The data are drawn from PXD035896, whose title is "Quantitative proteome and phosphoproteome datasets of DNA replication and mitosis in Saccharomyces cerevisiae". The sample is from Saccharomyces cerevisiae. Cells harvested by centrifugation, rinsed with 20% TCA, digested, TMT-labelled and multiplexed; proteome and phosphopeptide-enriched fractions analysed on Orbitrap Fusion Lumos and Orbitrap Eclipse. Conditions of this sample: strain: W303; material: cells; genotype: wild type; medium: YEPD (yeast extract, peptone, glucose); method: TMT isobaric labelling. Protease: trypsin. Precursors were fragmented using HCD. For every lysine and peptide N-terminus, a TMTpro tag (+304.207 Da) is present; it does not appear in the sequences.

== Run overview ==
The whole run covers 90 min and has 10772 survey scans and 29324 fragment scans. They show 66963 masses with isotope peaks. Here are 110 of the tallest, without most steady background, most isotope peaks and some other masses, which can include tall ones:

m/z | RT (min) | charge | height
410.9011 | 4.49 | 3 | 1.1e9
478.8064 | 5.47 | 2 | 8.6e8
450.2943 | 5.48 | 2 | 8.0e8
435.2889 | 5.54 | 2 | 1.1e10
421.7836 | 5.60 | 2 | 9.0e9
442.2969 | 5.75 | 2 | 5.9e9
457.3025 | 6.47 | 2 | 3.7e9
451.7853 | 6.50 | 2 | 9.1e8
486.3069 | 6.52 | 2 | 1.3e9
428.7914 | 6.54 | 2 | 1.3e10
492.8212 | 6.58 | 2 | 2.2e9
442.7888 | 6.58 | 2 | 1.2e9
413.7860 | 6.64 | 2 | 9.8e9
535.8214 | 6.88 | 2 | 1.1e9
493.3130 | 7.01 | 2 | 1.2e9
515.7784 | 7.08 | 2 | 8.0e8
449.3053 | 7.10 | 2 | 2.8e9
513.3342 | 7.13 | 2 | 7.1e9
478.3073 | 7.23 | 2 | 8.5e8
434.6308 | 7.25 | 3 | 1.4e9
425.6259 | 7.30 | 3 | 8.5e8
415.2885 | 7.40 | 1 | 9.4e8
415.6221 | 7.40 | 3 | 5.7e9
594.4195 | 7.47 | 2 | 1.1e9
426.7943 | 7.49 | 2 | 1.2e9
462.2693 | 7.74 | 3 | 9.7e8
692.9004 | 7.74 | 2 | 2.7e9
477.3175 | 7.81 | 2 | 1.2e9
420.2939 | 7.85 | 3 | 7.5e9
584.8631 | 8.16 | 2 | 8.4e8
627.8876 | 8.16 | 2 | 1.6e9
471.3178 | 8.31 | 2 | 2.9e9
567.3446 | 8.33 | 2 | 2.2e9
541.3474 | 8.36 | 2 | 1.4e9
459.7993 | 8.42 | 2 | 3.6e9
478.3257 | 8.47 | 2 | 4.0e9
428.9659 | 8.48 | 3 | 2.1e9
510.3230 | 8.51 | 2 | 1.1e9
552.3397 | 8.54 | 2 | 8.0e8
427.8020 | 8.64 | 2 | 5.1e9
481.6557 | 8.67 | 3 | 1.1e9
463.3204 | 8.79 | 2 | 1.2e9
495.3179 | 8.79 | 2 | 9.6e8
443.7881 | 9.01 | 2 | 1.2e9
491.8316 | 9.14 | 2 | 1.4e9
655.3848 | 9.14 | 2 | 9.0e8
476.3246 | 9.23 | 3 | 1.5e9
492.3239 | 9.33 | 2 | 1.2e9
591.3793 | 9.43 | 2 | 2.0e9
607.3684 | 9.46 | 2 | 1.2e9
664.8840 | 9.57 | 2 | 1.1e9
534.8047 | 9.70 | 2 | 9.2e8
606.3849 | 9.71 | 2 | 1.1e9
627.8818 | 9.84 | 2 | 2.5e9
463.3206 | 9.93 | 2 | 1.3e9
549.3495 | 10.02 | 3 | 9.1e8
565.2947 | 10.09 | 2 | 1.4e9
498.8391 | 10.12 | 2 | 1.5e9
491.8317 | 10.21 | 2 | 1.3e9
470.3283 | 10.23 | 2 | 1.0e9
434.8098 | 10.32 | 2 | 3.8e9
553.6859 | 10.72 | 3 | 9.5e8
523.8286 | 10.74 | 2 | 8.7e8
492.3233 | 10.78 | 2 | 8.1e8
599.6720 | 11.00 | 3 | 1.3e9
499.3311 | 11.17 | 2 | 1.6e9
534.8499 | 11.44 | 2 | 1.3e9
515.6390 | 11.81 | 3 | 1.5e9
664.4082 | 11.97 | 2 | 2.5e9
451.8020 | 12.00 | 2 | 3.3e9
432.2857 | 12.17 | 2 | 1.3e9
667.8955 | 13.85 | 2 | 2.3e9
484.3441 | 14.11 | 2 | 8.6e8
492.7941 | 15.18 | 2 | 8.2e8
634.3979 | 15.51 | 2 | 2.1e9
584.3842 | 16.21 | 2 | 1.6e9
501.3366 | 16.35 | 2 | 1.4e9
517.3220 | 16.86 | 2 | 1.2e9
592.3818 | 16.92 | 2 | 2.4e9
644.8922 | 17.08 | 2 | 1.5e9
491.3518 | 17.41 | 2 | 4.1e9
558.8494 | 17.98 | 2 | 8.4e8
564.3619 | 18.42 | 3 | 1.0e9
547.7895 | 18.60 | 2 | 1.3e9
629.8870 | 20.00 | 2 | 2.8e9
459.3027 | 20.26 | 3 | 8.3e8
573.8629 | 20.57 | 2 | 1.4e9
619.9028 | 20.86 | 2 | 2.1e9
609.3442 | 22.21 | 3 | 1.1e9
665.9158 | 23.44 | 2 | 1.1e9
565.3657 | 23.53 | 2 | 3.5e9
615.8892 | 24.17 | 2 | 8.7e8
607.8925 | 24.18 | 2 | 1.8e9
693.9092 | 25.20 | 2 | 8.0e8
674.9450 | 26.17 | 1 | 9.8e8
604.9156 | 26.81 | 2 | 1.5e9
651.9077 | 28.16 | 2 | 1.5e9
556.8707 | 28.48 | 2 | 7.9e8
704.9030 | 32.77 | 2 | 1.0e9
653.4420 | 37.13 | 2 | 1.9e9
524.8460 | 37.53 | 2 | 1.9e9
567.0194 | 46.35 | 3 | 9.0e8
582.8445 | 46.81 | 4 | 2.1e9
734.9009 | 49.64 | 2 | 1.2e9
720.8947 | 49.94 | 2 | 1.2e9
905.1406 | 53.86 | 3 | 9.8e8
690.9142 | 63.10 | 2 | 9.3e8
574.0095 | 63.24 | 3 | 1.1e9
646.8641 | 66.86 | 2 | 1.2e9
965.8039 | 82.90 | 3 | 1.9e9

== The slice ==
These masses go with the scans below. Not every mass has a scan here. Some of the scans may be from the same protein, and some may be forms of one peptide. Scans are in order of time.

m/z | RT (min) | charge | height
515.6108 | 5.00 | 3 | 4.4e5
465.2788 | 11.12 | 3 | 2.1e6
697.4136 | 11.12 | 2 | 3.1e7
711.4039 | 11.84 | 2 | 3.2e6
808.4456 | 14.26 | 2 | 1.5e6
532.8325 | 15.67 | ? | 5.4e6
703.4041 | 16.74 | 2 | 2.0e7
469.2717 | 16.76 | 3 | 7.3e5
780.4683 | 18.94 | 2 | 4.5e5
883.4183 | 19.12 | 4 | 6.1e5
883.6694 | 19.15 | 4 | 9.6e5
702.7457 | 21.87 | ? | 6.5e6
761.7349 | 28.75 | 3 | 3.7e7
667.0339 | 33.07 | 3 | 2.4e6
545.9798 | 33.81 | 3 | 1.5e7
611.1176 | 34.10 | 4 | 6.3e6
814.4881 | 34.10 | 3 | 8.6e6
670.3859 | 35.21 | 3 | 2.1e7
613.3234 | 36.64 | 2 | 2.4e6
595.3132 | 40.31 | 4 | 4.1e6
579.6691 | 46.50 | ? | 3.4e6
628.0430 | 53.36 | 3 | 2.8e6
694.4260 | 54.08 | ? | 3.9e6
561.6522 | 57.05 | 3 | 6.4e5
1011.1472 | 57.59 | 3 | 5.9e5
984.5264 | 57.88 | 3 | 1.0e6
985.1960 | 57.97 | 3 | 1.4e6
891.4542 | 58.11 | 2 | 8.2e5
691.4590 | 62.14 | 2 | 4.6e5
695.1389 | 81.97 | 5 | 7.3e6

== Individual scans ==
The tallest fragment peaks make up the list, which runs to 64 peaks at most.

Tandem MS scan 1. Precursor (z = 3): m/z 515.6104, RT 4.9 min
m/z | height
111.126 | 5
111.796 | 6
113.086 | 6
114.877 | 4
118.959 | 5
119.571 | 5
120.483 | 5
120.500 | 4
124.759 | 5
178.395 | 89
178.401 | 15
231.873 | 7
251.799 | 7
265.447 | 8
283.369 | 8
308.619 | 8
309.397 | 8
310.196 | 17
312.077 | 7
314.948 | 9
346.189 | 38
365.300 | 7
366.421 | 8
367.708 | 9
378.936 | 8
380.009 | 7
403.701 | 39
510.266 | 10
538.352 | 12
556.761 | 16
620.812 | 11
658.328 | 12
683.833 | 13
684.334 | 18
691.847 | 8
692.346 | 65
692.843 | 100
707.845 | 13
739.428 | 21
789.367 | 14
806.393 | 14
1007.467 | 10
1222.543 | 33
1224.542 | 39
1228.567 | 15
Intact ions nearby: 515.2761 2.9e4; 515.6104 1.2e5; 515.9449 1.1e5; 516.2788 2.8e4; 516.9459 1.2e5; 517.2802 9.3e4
Annotation: 538.352 (y2 +SK) | 739.428 (y4 +SN) | 346.189 (b3²⁺ +RDD) | 806.393 (b4 +D) | 403.701 (b4²⁺) | 1007.467 (b6 +SN) | 789.367 (b4-NH3)
Sequence: RDDDSNSK 0.30; else none of these 0.70

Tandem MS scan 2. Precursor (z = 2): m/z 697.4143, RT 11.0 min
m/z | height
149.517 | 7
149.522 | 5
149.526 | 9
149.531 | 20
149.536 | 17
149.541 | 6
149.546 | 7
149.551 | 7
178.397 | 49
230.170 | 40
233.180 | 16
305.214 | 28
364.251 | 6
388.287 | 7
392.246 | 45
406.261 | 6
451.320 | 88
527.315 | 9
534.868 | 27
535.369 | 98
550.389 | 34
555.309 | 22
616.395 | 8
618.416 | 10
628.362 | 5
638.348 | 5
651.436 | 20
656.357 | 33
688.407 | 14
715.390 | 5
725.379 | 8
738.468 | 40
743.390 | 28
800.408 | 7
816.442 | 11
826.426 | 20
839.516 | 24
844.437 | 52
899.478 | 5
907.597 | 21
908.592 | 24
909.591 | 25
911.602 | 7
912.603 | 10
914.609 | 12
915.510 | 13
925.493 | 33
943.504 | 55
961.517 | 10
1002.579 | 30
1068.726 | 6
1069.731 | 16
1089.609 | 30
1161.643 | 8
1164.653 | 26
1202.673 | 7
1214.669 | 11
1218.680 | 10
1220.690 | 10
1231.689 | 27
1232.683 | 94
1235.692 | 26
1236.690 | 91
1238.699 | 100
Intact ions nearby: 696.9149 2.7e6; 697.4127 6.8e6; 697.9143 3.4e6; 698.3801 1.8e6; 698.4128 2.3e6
Annotation: 451.320 (y1 +K) | 550.389 (y2 +V) | 651.436 (y3 +T) | 738.468 (y4 +S) | 839.516 (y5 +T) | 1002.579 (y6 +Y) | 392.246 (b1 +S) | 555.309 (b2 +Y) | 656.357 (b3 +T) | 743.390 (b4 +S) | 844.437 (b5 +T) | 943.504 (b6 +V) | 638.348 (b3-H2O) | 725.379 (b4-H2O) | 826.426 (b5-H2O) | 925.493 (b6-H2O) | 364.251 (a1) | 527.315 (a2) | 628.362 (a3) | 715.390 (a4) | 816.442 (a5) | 915.510 (a6) | 688.407 (prec-H2O²⁺) | 305.214 (tag ion)
Sequence: SYTSTVK 0.99

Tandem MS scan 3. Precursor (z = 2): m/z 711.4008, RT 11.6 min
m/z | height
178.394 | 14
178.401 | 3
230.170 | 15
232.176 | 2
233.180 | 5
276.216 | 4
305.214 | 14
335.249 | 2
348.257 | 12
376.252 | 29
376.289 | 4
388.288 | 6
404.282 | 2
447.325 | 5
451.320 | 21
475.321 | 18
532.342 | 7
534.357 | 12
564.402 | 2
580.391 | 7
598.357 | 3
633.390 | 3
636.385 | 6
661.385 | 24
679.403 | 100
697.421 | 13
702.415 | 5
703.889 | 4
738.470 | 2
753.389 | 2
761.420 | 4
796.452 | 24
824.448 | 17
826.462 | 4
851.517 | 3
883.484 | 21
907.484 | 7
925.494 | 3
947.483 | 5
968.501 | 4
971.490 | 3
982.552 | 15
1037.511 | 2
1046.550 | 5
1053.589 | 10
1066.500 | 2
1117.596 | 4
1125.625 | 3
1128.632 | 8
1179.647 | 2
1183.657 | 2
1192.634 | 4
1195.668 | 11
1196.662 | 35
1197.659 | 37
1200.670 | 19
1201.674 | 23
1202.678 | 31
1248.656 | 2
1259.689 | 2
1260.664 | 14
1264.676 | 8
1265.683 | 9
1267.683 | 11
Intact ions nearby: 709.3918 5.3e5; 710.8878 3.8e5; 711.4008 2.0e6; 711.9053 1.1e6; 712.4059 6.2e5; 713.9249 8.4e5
Annotation: 451.320 (y1 +K) | 598.357 (y2 +M[+15.9949]) | 761.420 (y3 +Y) | 947.483 (y5 +GE) | 1046.550 (y6 +V) | 376.252 (b1 +A) | 475.321 (b2 +V) | 532.342 (b3 +G) | 661.385 (b4 +E) | 824.448 (b5 +Y) | 971.490 (b6 +M[+15.9949]) | 534.357 (y2-CH4SO) | 697.421 (y3-CH4SO) | 826.462 (y4-CH4SO) | 883.484 (y5-CH4SO) | 982.552 (y6-CH4SO) | 907.484 (b6-CH4SO) | 348.257 (a1) | 447.325 (a2) | 633.390 (a4) | 796.452 (a5) | 679.403 (prec-CH4SO²⁺) | 305.214 (tag ion)
Sequence: AVGEYM[+15.9949]K 0.99

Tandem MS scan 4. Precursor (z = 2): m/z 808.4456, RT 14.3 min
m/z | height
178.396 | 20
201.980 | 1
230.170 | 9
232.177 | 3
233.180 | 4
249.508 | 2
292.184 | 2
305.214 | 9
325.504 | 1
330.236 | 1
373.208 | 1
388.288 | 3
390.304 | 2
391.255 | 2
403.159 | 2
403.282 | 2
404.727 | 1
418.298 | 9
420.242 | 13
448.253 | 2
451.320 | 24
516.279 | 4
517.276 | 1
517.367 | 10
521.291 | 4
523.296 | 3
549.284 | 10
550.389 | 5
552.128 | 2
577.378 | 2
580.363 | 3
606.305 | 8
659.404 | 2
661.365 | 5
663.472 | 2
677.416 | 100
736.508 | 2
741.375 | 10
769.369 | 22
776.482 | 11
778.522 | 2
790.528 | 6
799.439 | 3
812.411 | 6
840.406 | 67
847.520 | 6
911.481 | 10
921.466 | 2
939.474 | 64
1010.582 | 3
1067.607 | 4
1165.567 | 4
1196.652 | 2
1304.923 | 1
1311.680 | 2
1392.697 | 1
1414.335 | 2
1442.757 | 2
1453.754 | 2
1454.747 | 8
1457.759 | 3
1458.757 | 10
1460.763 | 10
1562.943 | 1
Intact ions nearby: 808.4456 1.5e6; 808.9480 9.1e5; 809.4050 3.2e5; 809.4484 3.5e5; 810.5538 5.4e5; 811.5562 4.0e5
Annotation: 451.320 (y1 +K) | 580.363 (y2 +E) | 677.416 (y3 +P) | 776.482 (y4 +V) | 847.520 (y5 +A) | 1010.582 (y6 +Y) | 1067.607 (y7 +G) | 1196.652 (y8 +E) | 420.242 (b1 +D) | 549.284 (b2 +E) | 606.305 (b3 +G) | 769.369 (b4 +Y) | 840.406 (b5 +A) | 939.474 (b6 +V) | 1165.567 (b8 +PE) | 659.404 (y3-H2O) | 921.466 (b6-H2O) | 521.291 (a2) | 741.375 (a4) | 812.411 (a5) | 911.481 (a6) | 799.439 (prec-H2O²⁺) | 305.214 (tag ion)
Sequence: DEGYAVPEK 0.99

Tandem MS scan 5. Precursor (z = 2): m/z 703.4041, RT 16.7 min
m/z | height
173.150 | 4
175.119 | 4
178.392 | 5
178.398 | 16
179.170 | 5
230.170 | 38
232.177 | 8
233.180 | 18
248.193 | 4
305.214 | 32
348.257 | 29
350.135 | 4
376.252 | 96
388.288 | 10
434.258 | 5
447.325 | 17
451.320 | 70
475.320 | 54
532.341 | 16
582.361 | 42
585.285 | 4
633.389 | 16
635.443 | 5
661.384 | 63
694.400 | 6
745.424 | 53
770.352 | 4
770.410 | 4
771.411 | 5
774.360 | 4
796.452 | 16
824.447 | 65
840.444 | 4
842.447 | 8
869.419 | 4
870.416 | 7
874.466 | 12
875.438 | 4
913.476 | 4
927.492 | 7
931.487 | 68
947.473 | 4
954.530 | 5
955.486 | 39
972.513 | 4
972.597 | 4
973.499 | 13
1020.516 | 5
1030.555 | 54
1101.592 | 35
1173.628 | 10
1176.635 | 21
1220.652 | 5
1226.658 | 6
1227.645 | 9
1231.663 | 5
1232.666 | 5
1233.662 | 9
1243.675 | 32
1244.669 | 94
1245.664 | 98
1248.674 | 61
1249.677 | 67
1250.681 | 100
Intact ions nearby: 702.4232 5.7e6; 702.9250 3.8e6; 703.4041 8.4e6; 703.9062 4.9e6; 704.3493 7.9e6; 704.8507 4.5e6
Against scan 3, this peptide measures about 15.99 Da lighter. Recurring here: scan 3's b1, b2, b3, b4, b5 and y1. Moved by the same mass: scan 3's b6 to 955.486, y2 to 582.361, y3 to 745.424, y5 to 931.487, y6 to 1030.555.
Annotation: 451.320 (y1 +K) | 582.361 (y2 +M) | 745.424 (y3 +Y) | 874.466 (y4 +E) | 931.487 (y5 +G) | 1030.555 (y6 +V) | 376.252 (b1 +A) | 475.320 (b2 +V) | 532.341 (b3 +G) | 661.384 (b4 +E) | 824.447 (b5 +Y) | 955.486 (b6 +M) | 913.476 (y5-H2O) | 348.257 (a1) | 447.325 (a2) | 633.389 (a4) | 796.452 (a5) | 927.492 (a6) | 694.400 (prec-H2O²⁺) | 350.135 (internal GEY) | 305.214 (tag ion)
Sequence: AVGEYMK 0.99

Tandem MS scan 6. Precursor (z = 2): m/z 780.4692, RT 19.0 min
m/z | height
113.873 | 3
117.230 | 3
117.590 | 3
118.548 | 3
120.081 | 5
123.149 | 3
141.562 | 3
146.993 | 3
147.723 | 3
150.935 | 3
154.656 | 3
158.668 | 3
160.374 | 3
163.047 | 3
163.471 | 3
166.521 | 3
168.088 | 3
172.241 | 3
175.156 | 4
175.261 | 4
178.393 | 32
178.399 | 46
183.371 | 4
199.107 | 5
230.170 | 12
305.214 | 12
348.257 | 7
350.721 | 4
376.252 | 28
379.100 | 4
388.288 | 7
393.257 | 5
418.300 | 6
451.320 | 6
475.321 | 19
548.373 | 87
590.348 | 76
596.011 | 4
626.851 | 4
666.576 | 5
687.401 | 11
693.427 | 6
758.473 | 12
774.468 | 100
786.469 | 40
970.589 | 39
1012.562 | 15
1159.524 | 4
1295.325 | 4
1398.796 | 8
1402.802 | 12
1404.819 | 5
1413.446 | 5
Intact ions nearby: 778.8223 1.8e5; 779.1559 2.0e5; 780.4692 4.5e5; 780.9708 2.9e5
Annotation: 451.320 (y1 +K) | 548.373 (y2 +P) | 774.468 (y4 +PE) | 970.589 (y6 +PV) | 376.252 (b1 +A) | 475.321 (b2 +V) | 590.348 (b3 +D) | 687.401 (b4 +P) | 786.469 (b5 +V) | 1012.562 (b7 +PE) | 348.257 (a1) | 758.473 (a5) | 305.214 (tag ion)
Sequence: AVDPVPEPK 0.99

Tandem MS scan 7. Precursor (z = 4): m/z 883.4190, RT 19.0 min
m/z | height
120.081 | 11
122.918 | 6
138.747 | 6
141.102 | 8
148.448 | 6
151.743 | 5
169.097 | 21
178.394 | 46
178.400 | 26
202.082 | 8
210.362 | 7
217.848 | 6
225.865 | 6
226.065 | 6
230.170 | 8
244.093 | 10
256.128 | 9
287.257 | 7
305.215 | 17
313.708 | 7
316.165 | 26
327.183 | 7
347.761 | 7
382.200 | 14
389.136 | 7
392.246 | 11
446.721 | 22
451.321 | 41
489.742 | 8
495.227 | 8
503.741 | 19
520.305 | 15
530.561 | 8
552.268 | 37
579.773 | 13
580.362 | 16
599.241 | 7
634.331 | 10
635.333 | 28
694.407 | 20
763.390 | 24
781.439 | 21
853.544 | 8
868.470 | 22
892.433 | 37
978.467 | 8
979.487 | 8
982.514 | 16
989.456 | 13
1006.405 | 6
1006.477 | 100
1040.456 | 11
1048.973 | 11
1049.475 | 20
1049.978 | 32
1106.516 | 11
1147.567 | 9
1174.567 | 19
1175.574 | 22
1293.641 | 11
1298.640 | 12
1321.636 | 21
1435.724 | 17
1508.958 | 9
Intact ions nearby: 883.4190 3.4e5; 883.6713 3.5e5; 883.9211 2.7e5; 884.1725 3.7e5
Annotation: 451.321 (y1 +K) | 580.362 (y2 +E) | 694.407 (y3 +N) | 781.439 (y4 +S) | 868.470 (y5 +S) | 982.514 (y6 +N) | 1048.973 (y17²⁺) | 392.246 (b1 +S) | 520.305 (b2 +Q) | 635.333 (b3 +D) | 763.390 (b4 +Q) | 892.433 (b5 +E) | 1006.477 (b6 +N) | 1174.567 (b8 +PA) | 1321.636 (b9 +F) | 1040.456 (y17-NH3²⁺) | 989.456 (b6-NH3) | 1293.641 (a9) | 141.102 (internal PA-CO) | 169.097 (internal PA) | 202.082 (internal NS) | 244.093 (internal QD) | 256.128 (internal PGT) | 316.165 (internal PAF) | 120.081 (F immonium) | 305.215 (tag ion) | 1049.475 (y17²⁺ M+1) | 1049.978 (y17²⁺ M+2) | 1175.574 (b8 M+1)
Sequence: SQDQENPAFLPGTNNNSN[+0.9840]SNNNSSNEK 0.15; else SQDQENPAFLPGTN[+0.9840]NNSNSNNNSSNEK 0.15; else SQDQENPAFLPGTNNN[+0.9840]SNSNNNSSNEK 0.15; else SQDQENPAFLPGTNN[+0.9840]NSNSNNNSSNEK 0.15; else none of these 0.40

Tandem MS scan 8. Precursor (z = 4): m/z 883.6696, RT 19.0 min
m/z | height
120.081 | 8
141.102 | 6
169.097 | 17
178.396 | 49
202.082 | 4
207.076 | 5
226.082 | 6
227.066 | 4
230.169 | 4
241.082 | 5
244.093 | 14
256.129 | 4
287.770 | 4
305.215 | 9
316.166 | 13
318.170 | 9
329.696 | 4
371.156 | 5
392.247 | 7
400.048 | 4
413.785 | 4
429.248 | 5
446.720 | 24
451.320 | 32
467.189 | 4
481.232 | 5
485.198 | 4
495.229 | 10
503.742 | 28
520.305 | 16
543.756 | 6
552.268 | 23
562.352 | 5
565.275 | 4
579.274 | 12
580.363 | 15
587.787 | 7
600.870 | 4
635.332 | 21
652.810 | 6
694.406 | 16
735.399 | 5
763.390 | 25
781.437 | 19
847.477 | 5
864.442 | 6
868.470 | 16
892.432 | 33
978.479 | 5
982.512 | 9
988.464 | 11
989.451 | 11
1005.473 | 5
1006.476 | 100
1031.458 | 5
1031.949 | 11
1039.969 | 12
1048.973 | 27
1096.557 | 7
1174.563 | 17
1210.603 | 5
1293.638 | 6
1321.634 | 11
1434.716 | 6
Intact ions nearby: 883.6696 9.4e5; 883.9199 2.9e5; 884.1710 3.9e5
Annotation: 451.320 (y1 +K) | 580.363 (y2 +E) | 694.406 (y3 +N) | 781.437 (y4 +S) | 868.470 (y5 +S) | 982.512 (y6 +N) | 1096.557 (y7 +N) | 1210.603 (y8 +N) | 1048.973 (y17²⁺) | 392.247 (b1 +S) | 520.305 (b2 +Q) | 635.332 (b3 +D) | 763.390 (b4 +Q) | 892.432 (b5 +E) | 1006.476 (b6 +N) | 1174.563 (b8 +PA) | 1321.634 (b9 +F) | 1434.716 (b10 +L) | 562.352 (y2-H2O) | 1039.969 (y17-H2O²⁺) | 988.464 (b6-H2O) | 989.451 (b6-NH3) | 735.399 (a4) | 864.442 (a5) | 978.479 (a6) | 1293.638 (a9) | 141.102 (internal PA-CO) | 169.097 (internal PA) | 202.082 (internal NS) | 244.093 (internal QD) | 256.129 (internal PGT) | 316.166 (internal PAF) | 371.156 (internal PGTN[+0.9840]) | 429.248 (internal PAFL) | 485.198 (internal PGTN[+0.9840]N) | 120.081 (F immonium) | 305.215 (tag ion)
Sequence: SQDQENPAFLPGTN[+0.9840]NNSNSNNNSSNEK with an M+1 precursor 0.25; else SQDQENPAFLPGTNN[+0.9840]NSNSNNNSSNEK with an M+1 precursor 0.20; else SQDQENPAFLPGTNNN[+0.9840]SNSNNNSSNEK with an M+1 precursor 0.20; else SQDQENPAFLPGTNNNSN[+0.9840]SNNNSSNEK with an M+1 precursor 0.15; else none of these 0.20

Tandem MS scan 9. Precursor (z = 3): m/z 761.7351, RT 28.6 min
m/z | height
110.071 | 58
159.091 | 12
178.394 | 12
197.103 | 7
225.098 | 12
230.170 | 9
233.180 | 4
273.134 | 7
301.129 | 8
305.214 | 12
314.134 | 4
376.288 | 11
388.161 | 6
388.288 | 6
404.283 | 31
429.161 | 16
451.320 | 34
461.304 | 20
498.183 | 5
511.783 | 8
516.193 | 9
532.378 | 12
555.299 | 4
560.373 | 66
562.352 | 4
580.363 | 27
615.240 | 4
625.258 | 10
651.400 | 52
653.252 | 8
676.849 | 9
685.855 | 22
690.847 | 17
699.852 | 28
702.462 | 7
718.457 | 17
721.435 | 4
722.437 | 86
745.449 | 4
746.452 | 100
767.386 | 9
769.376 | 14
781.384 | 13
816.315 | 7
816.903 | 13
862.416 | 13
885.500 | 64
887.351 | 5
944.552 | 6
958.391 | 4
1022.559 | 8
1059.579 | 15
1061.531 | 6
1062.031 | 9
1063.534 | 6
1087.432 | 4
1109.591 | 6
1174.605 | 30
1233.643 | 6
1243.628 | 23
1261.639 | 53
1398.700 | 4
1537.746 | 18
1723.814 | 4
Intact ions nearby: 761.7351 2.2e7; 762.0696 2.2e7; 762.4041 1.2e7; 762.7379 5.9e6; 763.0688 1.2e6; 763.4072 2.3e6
Annotation: 451.320 (y1 +K) | 580.363 (y2 +E) | 651.400 (y3 +A) | 722.437 (y4 +A) | 885.500 (y5 +Y) | 1022.559 (y6 +H) | 511.783 (y6²⁺) | 1109.591 (y7 +S) | 555.299 (y7²⁺) | 1537.746 (y11) | 769.376 (y11²⁺) | 1723.814 (y12 +W) | 862.416 (y12²⁺) | 404.283 (b1 +V) | 461.304 (b2 +G) | 560.373 (b3 +V) | 746.452 (b4 +W) | 944.552 (b6 +PT) | 1059.579 (b7 +D) | 1174.605 (b8 +D) | 1261.639 (b9 +S) | 1398.700 (b10 +H) | 699.852 (b10²⁺) | 781.384 (b11²⁺ +Y) | 816.903 (b12²⁺ +A) | 562.352 (y2-H2O) | 1243.628 (b9-H2O) | 690.847 (b10-H2O²⁺) | 376.288 (a1) | 532.378 (a3) | 718.457 (a4) | 1233.643 (a9) | 197.103 (internal SH-CO) | 225.098 (internal SH) | 273.134 (internal HY-CO) | 301.129 (internal HY) | 314.134 (internal PTD) | 388.161 (internal SHY) | 429.161 (internal PTDD) | 516.193 (internal PTDDS) | 653.252 (internal PTDDSH) | 110.071 (H immonium) | 159.091 (W immonium) | 305.214 (tag ion)
Sequence: VGVWPTDDSHYAAEK 0.99

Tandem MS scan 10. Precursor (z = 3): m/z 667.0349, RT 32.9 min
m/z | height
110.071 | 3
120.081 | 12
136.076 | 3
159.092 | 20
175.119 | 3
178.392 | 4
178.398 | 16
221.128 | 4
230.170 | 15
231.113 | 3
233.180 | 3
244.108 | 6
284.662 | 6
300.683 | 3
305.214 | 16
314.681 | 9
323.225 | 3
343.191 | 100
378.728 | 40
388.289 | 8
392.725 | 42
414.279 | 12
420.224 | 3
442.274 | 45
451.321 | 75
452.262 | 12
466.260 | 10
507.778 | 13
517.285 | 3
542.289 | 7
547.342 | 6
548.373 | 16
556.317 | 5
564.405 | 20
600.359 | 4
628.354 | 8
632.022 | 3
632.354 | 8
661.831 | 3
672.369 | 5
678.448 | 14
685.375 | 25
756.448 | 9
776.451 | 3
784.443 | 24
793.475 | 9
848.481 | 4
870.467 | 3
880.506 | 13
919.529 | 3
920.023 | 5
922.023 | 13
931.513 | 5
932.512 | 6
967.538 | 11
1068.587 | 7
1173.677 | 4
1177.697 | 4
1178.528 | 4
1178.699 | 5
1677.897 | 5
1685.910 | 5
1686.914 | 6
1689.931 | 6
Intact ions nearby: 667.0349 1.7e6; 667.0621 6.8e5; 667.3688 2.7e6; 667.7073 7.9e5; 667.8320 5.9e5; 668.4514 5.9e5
Annotation: 451.321 (y1 +K) | 564.405 (y2 +L) | 678.448 (y3 +N) | 793.475 (y4 +D) | 880.506 (y5 +S) | 967.538 (y6 +S) | 1068.587 (y7 +T) | 442.274 (b1 +H) | 628.354 (b2 +W) | 314.681 (b2²⁺) | 685.375 (b3 +G) | 343.191 (b3²⁺) | 784.443 (b4 +V) | 392.725 (b4²⁺) | 931.513 (b5 +F) | 466.260 (b5²⁺) | 776.451 (y4-NH3) | 507.778 (b6-H2O²⁺) | 414.279 (a1) | 600.359 (a2) | 756.448 (a4) | 244.108 (internal WG) | 110.071 (H immonium) | 120.081 (F immonium) | 159.092 (W immonium) | 305.214 (tag ion) | 932.512 (b5 M+1)
Sequence: HWGVFTSSDNLK 0.99

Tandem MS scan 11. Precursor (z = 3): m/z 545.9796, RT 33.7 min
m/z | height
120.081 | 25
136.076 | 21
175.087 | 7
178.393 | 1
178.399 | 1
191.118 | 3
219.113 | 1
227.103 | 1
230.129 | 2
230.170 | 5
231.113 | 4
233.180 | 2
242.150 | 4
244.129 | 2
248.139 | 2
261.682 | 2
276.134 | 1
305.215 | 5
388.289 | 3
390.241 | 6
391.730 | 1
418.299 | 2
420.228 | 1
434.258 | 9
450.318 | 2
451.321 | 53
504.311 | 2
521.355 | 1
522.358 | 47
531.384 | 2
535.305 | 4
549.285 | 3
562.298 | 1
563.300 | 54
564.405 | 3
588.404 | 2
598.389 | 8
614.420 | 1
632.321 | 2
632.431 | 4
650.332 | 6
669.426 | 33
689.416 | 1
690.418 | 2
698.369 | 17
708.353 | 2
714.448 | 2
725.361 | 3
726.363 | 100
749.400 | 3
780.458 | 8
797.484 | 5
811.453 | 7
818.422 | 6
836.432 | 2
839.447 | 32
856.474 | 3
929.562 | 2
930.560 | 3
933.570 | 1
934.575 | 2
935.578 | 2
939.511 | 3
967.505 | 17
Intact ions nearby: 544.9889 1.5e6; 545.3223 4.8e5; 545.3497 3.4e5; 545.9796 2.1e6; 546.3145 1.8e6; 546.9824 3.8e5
Annotation: 451.321 (y1 +K) | 522.358 (y2 +A) | 261.682 (y2²⁺) | 669.426 (y3 +F) | 797.484 (y4 +Q) | 434.258 (b1 +E) | 563.300 (b2 +E) | 726.363 (b3 +Y) | 839.447 (b4 +L) | 967.505 (b5 +Q) | 780.458 (y4-NH3) | 708.353 (b3-H2O) | 535.305 (a2) | 698.369 (a3) | 811.453 (a4) | 939.511 (a5) | 191.118 (internal FA-CO) | 219.113 (internal FA) | 242.150 (internal LQ) | 248.139 (internal QF-CO) | 276.134 (internal QF) | 120.081 (F immonium) | 136.076 (Y immonium) | 305.215 (tag ion)
Sequence: EEYLQFAK 0.99

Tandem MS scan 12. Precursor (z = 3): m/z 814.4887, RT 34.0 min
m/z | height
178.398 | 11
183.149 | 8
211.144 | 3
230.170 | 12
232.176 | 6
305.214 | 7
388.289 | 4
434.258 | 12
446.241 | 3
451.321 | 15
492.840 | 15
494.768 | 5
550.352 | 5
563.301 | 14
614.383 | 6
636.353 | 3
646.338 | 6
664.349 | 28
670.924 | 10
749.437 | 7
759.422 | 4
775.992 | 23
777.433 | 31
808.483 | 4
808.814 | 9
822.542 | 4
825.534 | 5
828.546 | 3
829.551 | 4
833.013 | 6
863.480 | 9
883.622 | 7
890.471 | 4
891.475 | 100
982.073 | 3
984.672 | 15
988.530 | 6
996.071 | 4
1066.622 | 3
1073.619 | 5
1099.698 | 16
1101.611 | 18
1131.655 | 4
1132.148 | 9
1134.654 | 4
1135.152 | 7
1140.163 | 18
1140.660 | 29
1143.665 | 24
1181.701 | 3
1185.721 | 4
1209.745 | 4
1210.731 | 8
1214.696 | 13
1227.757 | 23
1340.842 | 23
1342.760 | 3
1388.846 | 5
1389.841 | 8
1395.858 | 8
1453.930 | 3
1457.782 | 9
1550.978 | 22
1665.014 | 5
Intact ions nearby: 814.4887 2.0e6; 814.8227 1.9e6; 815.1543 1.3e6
Annotation: 451.321 (y1 +K) | 883.622 (y2 +K) | 984.672 (y3 +T) | 492.840 (y3²⁺) | 1099.698 (y4 +D) | 550.352 (y4²⁺) | 1227.757 (y5 +Q) | 614.383 (y5²⁺) | 1340.842 (y6 +I) | 670.924 (y6²⁺) | 1453.930 (y7 +I) | 1550.978 (y8 +P) | 775.992 (y8²⁺) | 1665.014 (y9 +N) | 833.013 (y9²⁺) | 434.258 (b1 +E) | 563.301 (b2 +E) | 664.349 (b3 +T) | 777.433 (b4 +L) | 891.475 (b5 +N) | 988.530 (b6 +P) | 1101.611 (b7 +I) | 1214.696 (b8 +I) | 1342.760 (b9 +Q) | 1457.782 (b10 +D) | 996.071 (b12²⁺ +TK) | 1209.745 (y5-H2O) | 1210.731 (y5-NH3) | 646.338 (b3-H2O) | 759.422 (b4-H2O) | 636.353 (a3) | 749.437 (a4) | 863.480 (a5) | 1073.619 (a7) | 808.483 (prec-H2O³⁺) | 808.814 (prec-NH3³⁺) | 183.149 (internal PI-CO) | 211.144 (internal PI) | 305.214 (tag ion)
Sequence: EETLNPIIQDTKK 0.99

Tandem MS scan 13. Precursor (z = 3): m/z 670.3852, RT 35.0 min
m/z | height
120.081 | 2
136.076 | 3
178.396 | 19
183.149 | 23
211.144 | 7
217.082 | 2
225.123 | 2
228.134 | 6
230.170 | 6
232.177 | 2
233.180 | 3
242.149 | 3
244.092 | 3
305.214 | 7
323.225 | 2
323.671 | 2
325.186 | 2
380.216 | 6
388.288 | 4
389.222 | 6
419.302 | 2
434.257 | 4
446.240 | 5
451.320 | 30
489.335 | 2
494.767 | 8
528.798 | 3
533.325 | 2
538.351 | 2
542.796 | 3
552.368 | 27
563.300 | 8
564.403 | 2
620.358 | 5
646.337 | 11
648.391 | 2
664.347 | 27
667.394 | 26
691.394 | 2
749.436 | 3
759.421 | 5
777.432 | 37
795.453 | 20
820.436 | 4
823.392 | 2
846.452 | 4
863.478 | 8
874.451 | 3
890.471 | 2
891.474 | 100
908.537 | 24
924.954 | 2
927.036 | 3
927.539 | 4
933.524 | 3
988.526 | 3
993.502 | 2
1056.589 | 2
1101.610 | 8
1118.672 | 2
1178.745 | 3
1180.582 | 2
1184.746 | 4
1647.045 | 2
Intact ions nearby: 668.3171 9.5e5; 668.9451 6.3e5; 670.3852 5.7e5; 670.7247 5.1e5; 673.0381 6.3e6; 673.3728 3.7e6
Compared with scan 12, the neutral mass is about 432.31 Da lighter. The peaks in common include that scan's b1, b2, b3, b4, b5, b6, b7 and y1. Shifted by that mass: scan 12's y3 to 552.368 (y2 here), y4 to 667.394 (y3 here), y5 to 795.453 (y4 here), y6 to 908.537 (y5 here), y8 to 1118.672 (y7 here).
Annotation: 451.320 (y1 +K) | 552.368 (y2 +T) | 667.394 (y3 +D) | 795.453 (y4 +Q) | 908.537 (y5 +I) | 1118.672 (y7 +PI) | 434.257 (b1 +E) | 563.300 (b2 +E) | 664.347 (b3 +T) | 777.432 (b4 +L) | 891.474 (b5 +N) | 988.526 (b6 +P) | 1101.610 (b7 +I) | 389.222 (y4-H2O²⁺) | 646.337 (b3-H2O) | 759.421 (b4-H2O) | 874.451 (b5-NH3) | 749.436 (a4) | 863.478 (a5) | 183.149 (internal PI-CO) | 211.144 (internal PI) | 217.082 (internal DT) | 228.134 (internal LN) | 242.149 (internal IQ) | 244.092 (internal QD) | 325.186 (internal LNP) | 305.214 (tag ion)
Sequence: EETLNPIIQDTK 0.99

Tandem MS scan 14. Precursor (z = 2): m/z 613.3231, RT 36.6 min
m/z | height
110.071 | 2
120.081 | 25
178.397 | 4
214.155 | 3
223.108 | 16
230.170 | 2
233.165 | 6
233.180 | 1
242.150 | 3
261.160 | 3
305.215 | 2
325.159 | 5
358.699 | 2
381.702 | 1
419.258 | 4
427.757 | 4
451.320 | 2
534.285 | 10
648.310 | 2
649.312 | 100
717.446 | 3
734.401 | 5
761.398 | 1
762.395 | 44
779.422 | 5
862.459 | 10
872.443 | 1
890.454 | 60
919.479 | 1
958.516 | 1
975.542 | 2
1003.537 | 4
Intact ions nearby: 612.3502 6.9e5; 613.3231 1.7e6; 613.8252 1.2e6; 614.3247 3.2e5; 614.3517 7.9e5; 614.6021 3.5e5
Annotation: 223.108 (y2 +FG) | 419.258 (b1 +N) | 534.285 (b2 +D) | 649.312 (b3 +D) | 762.395 (b4 +I) | 890.454 (b5 +Q) | 1003.537 (b6 +I) | 872.443 (b5-H2O) | 734.401 (a4) | 862.459 (a5) | 975.542 (a6) | 214.155 (internal IQ-CO) | 233.165 (internal IF-CO) | 242.150 (internal IQ) | 261.160 (internal IF) | 120.081 (F immonium) | 305.215 (tag ion)
Sequence: NDDIQIFG 0.99

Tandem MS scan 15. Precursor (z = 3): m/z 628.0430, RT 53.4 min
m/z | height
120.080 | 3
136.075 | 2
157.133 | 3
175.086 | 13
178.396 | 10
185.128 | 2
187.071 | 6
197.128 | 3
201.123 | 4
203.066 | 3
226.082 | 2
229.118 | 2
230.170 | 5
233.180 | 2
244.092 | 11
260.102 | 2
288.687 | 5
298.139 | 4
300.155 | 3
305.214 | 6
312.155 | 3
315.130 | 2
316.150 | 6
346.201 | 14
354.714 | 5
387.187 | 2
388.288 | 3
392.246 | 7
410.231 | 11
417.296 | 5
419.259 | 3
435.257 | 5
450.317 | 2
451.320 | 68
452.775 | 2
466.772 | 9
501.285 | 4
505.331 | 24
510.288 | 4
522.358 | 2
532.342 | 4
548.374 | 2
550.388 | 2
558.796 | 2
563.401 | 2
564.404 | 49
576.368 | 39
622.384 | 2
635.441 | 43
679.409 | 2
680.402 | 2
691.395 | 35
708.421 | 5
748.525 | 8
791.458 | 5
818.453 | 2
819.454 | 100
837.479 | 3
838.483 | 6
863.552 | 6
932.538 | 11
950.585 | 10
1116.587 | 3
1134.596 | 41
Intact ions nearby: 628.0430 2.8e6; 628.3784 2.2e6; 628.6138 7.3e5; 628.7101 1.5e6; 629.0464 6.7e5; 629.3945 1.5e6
Annotation: 451.320 (y1 +K) | 564.404 (y2 +I) | 635.441 (y3 +A) | 748.525 (y4 +I) | 863.552 (y5 +D) | 950.585 (y6 +S) | 532.342 (y7²⁺ +I) | 392.246 (b1 +S) | 505.331 (b2 +L) | 576.368 (b3 +A) | 691.395 (b4 +D) | 819.454 (b5 +Q) | 932.538 (b6 +I) | 1134.596 (b8 +SD) | 1116.587 (b8-H2O) | 548.374 (a3) | 791.458 (a5) | 157.133 (internal LA-CO) | 185.128 (internal LA) | 187.071 (internal AD) | 201.123 (internal IS) | 203.066 (internal SD) | 229.118 (internal DI) | 244.092 (internal DQ) | 298.139 (internal ISD-H2O) | 300.155 (internal LAD) | 315.130 (internal ADQ) | 316.150 (internal ISD) | 387.187 (internal SDIA) | 305.214 (tag ion)
Sequence: SLADQISDIAIK 0.99

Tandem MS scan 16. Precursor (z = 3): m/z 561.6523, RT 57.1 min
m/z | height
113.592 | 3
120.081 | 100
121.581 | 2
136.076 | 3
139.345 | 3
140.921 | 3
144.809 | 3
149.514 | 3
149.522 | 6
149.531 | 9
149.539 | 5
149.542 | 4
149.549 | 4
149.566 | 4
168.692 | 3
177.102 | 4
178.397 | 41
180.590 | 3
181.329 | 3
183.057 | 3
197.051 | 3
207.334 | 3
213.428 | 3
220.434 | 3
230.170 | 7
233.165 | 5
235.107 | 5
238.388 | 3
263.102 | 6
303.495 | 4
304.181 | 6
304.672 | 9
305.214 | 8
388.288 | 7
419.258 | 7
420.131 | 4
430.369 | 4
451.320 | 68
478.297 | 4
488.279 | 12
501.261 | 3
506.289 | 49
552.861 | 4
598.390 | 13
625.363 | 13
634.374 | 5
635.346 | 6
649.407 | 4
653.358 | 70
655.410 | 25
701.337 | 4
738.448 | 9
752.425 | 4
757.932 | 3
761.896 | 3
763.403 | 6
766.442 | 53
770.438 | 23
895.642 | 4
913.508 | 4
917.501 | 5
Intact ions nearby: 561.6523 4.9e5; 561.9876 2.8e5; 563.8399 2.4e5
Annotation: 451.320 (y1 +K) | 598.390 (y2 +F) | 655.410 (y3 +G) | 770.438 (y4 +D) | 917.501 (y5 +F) | 419.258 (b1 +N) | 506.289 (b2 +S) | 653.358 (b3 +F) | 766.442 (b4 +L) | 913.508 (b5 +F) | 752.425 (y4-H2O) | 488.279 (b2-H2O) | 635.346 (b3-H2O) | 478.297 (a2) | 625.363 (a3) | 738.448 (a4) | 235.107 (internal SF) | 263.102 (internal FD) | 120.081 (F immonium) | 305.214 (tag ion)
Sequence: NSFLFDGFK 0.99

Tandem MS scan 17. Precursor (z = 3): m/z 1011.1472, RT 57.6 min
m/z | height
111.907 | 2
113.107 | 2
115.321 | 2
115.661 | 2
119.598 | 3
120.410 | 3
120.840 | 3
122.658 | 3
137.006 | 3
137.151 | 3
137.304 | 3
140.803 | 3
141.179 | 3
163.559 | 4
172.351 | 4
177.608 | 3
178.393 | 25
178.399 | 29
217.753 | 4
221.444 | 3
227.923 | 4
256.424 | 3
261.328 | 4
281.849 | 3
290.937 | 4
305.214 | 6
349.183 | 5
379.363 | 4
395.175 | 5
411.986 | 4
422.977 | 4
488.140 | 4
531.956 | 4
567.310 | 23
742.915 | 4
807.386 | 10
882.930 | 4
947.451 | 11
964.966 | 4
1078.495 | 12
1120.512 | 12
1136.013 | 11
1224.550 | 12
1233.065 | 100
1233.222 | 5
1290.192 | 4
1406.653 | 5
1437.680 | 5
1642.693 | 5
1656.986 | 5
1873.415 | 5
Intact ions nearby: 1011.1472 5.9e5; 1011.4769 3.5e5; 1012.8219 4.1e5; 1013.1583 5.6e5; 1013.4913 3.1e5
Annotation: 349.183 (y3 +SSR) | 807.386 (y7) | 1120.512 (y10 +PTD) | 882.930 (y15²⁺) | 947.451 (y16²⁺ +E) | 1078.495 (y18²⁺ +FD) | 1136.013 (y19²⁺ +D) | 1233.065 (y21²⁺ +PP) | 567.310 (b2 +FD) | 1406.653 (y12-NH3) | 1224.550 (y21-NH3²⁺) | 305.214 (tag ion)
Sequence: FDPPDFDENNLFRPTDEISESSR 0.90

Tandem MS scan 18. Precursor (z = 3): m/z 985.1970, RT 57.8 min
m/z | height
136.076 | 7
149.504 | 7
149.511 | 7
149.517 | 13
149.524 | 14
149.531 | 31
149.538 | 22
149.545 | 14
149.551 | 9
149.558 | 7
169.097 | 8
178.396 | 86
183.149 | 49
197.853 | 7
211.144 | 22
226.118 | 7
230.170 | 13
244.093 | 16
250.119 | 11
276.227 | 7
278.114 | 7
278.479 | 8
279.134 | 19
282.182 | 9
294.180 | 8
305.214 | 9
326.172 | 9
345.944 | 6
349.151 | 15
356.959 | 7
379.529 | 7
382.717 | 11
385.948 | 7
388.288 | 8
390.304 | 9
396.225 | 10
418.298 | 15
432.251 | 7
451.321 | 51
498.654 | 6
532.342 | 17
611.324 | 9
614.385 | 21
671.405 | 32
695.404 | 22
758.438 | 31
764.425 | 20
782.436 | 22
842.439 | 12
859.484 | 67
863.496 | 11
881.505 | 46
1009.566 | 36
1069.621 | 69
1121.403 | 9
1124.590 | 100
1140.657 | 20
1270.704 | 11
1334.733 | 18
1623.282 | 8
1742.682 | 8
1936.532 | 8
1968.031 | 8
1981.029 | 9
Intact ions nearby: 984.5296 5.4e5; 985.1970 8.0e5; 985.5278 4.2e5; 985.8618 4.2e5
Annotation: 451.321 (y1 +K) | 614.385 (y2 +Y) | 671.405 (y3 +G) | 758.438 (y4 +S) | 859.484 (y5 +T) | 1069.621 (y7 +PI) | 1140.657 (y8 +A) | 418.298 (b1 +L) | 532.342 (b2 +N) | 695.404 (b3 +Y) | 782.436 (b4 +S) | 881.505 (b5 +V) | 1009.566 (b6 +Q) | 1124.590 (b7 +D) | 1334.733 (b9 +PI) | 764.425 (b4-H2O) | 863.496 (b5-H2O) | 390.304 (a1) | 169.097 (internal AP) | 183.149 (internal PI-CO) | 211.144 (internal PI) | 244.093 (internal QD) | 250.119 (internal NY-CO) | 278.114 (internal NY) | 282.182 (internal PIA) | 326.172 (internal DPI) | 349.151 (internal ANY) | 396.225 (internal PIAN) | 136.076 (Y immonium) | 305.214 (tag ion)
Sequence: LNYSVQDPIANYEAPITSGYK with an M+2 precursor 0.98

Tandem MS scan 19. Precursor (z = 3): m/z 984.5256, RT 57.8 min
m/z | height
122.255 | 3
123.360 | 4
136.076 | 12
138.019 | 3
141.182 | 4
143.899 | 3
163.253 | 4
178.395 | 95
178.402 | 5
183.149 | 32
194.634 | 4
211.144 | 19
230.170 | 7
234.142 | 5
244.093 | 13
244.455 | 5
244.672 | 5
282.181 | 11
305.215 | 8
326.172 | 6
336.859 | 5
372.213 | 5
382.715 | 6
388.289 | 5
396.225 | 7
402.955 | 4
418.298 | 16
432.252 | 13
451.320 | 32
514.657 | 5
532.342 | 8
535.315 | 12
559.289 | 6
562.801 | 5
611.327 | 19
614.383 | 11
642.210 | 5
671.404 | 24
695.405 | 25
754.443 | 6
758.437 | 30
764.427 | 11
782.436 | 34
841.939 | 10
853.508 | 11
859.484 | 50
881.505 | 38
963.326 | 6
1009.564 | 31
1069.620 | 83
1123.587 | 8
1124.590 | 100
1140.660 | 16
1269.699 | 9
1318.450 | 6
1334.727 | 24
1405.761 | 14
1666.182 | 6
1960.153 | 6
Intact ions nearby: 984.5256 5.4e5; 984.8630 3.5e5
Annotation: 451.320 (y1 +K) | 614.383 (y2 +Y) | 671.404 (y3 +G) | 758.437 (y4 +S) | 859.484 (y5 +T) | 1069.620 (y7 +PI) | 535.315 (y7²⁺) | 1140.660 (y8 +A) | 1269.699 (y9 +E) | 418.298 (b1 +L) | 532.342 (b2 +N) | 695.405 (b3 +Y) | 782.436 (b4 +S) | 881.505 (b5 +V) | 1009.564 (b6 +Q) | 1124.590 (b7 +D) | 1334.727 (b9 +PI) | 1405.761 (b10 +A) | 764.427 (b4-H2O) | 754.443 (a4) | 853.508 (a5) | 183.149 (internal PI-CO) | 211.144 (internal PI) | 244.093 (internal QD) | 282.181 (internal PIA) | 326.172 (internal DPI) | 396.225 (internal PIAN) | 559.289 (internal PIANY) | 136.076 (Y immonium) | 305.215 (tag ion)
Sequence: LNYSVQDPIANYEAPITSGYK 0.99

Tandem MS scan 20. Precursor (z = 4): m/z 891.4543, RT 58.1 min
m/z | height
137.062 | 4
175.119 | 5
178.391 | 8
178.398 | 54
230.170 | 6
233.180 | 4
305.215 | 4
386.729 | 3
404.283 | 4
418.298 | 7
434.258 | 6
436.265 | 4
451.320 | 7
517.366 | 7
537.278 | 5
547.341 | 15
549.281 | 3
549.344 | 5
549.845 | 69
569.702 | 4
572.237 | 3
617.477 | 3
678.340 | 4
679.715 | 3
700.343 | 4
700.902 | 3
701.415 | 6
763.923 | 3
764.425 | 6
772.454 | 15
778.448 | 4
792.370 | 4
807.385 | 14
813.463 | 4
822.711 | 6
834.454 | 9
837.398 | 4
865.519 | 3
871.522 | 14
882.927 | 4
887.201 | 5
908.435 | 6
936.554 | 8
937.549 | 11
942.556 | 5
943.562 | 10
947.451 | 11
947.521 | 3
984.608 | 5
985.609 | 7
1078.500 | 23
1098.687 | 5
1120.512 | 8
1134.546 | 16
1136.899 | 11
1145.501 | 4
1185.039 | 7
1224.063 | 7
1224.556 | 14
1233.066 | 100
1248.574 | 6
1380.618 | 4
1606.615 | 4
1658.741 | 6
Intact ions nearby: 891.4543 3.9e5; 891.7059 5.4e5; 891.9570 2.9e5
Relative to scan 17, this peptide measures about 531.37 Da heavier. Recurring here: scan 17's y7, y10, y15²⁺, y16²⁺, y18²⁺ and y21²⁺. Shifted by that mass: scan 17's b2 to 1098.687 (b4 here).
Annotation: 175.119 (y1 +R) | 678.340 (y6) | 807.385 (y7 +E) | 1120.512 (y10 +PTD) | 882.927 (y15²⁺) | 947.451 (y16²⁺ +E) | 1078.500 (y18²⁺ +FD) | 1233.066 (y21²⁺ +PPD) | 404.283 (b1 +V) | 1098.687 (b4 +KFD) | 549.845 (b4²⁺) | 1224.063 (y21-H2O²⁺) | 1224.556 (y21-NH3²⁺) | 887.201 (prec-NH3⁴⁺) | 572.237 (internal PPDFD) | 305.215 (tag ion)
Sequence: VKFDPPDFDENNLFRPTDEISESSR 0.90

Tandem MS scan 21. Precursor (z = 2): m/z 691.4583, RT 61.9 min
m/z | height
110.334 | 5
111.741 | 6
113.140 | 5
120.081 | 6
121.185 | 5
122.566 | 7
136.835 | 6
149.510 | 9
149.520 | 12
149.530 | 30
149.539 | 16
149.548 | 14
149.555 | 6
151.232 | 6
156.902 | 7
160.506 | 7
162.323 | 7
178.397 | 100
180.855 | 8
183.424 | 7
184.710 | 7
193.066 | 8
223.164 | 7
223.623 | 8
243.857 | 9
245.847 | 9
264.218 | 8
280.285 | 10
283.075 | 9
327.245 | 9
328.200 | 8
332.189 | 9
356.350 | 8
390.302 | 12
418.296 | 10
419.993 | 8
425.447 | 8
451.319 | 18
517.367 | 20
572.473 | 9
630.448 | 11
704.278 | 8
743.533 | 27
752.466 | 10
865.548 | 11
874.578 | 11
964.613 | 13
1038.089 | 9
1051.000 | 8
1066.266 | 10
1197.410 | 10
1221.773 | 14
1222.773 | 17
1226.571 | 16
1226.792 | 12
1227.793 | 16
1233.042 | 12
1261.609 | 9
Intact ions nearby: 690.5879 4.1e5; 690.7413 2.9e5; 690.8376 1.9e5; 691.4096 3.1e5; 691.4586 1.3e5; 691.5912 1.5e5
Annotation: 451.319 (y1 +K) | 752.466 (y4 +AVM) | 865.548 (y5 +I) | 964.613 (y6 +V) | 418.296 (b1 +L) | 517.367 (b2 +V) | 630.448 (b3 +I) | 390.302 (a1)
Sequence: LVIAVMK 0.45; else none of these 0.55

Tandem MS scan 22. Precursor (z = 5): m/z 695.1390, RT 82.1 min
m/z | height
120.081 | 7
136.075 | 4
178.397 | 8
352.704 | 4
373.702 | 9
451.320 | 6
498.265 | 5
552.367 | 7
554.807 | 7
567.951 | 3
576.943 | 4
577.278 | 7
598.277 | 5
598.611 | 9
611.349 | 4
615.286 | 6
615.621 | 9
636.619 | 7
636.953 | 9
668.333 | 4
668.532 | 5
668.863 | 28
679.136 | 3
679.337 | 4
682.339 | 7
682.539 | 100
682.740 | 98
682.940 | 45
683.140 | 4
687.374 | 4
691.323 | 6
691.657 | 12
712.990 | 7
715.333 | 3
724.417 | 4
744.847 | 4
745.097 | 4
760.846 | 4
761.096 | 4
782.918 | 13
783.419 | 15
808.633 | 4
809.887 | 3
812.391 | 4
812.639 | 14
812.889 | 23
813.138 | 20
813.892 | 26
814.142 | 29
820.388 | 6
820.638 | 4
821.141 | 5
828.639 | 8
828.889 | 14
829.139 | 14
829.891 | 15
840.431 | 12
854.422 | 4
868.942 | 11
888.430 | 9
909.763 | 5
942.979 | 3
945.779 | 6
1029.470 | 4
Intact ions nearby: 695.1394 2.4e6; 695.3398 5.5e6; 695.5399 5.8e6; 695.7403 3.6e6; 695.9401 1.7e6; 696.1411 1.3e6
Annotation: no assignments
Sequence: unassigned

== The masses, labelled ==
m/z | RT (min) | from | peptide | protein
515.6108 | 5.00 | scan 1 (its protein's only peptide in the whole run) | RDDDSNSK (only a guess) | YPS1, if the peptide is right (rests on one peptide)
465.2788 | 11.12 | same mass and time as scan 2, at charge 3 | SYTSTVK | BGL2
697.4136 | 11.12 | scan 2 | SYTSTVK | BGL2
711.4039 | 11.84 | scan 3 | AVGEYM[+15.9949]K | SEC65
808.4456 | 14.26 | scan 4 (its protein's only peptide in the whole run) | DEGYAVPEK | FYV7 (rests on one peptide)
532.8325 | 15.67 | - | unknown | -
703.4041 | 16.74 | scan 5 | AVGEYMK | SEC65
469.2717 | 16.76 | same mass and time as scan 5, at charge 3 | AVGEYMK | SEC65
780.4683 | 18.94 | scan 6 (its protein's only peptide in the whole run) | AVDPVPEPK | MSC3 (rests on one peptide)
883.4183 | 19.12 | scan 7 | SQDQENPAFLPGTNNNSN[+0.9840]SNNNSSNEK (only a guess) | SEC65, if the peptide is right
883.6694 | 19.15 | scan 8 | SQDQENPAFLPGTN[+0.9840]NNSNSNNNSSNEK with an M+1 precursor (uncertain) | SEC65
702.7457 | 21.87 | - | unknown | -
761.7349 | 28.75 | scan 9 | VGVWPTDDSHYAAEK | BGL2
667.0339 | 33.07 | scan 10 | HWGVFTSSDNLK | BGL2
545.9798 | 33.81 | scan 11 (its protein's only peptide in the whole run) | EEYLQFAK | SSP120 (rests on one peptide)
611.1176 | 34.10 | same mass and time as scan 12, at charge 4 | EETLNPIIQDTKK | IPP1
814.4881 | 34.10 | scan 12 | EETLNPIIQDTKK | IPP1
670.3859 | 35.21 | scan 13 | EETLNPIIQDTK | IPP1
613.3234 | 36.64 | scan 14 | NDDIQIFG | BFR2
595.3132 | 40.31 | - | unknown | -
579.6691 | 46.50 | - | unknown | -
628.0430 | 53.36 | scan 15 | SLADQISDIAIK | BFR2
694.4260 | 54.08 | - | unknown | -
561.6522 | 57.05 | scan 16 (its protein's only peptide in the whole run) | NSFLFDGFK | YNL040W (rests on one peptide)
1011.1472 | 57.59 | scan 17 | FDPPDFDENNLFRPTDEISESSR | RAD52
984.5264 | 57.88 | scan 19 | LNYSVQDPIANYEAPITSGYK | BFR2
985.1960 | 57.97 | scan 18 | LNYSVQDPIANYEAPITSGYK with an M+2 precursor | BFR2
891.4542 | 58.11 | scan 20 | VKFDPPDFDENNLFRPTDEISESSR | RAD52
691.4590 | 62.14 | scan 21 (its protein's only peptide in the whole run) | LVIAVMK (only a guess) | CWC22, if the peptide is right (rests on one peptide)
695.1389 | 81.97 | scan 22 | unknown | -

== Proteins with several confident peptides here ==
- Scans 2, 9 and 10: 3 peptides of Glucan 1,3-beta-glucosidase (BGL2, P15703). These scans cover residues 55-61, 87-101 and 294-305 of its 313 residues.
- Scans 3, 5 and 8: 2 peptides of Signal recognition particle subunit SEC65 (SEC65, P29478). These scans cover residues 42-68 and 188-194 of its 273 residues. Scan 7 may belong here too.
- Scans 12 and 13: 2 peptides of Inorganic pyrophosphatase (IPP1, P00817). These scans cover residues 63-75 of its 287 residues.
- Scans 14, 15, 18 and 19: 3 peptides of Protein BFR2 (BFR2, Q06631). These scans cover residues 4-15, 464-484 and 527-534 of its 534 residues.
- Scans 17 and 20: 2 peptides of DNA repair and recombination protein RAD52 (RAD52, P06778). These scans cover residues 160-184 of its 471 residues.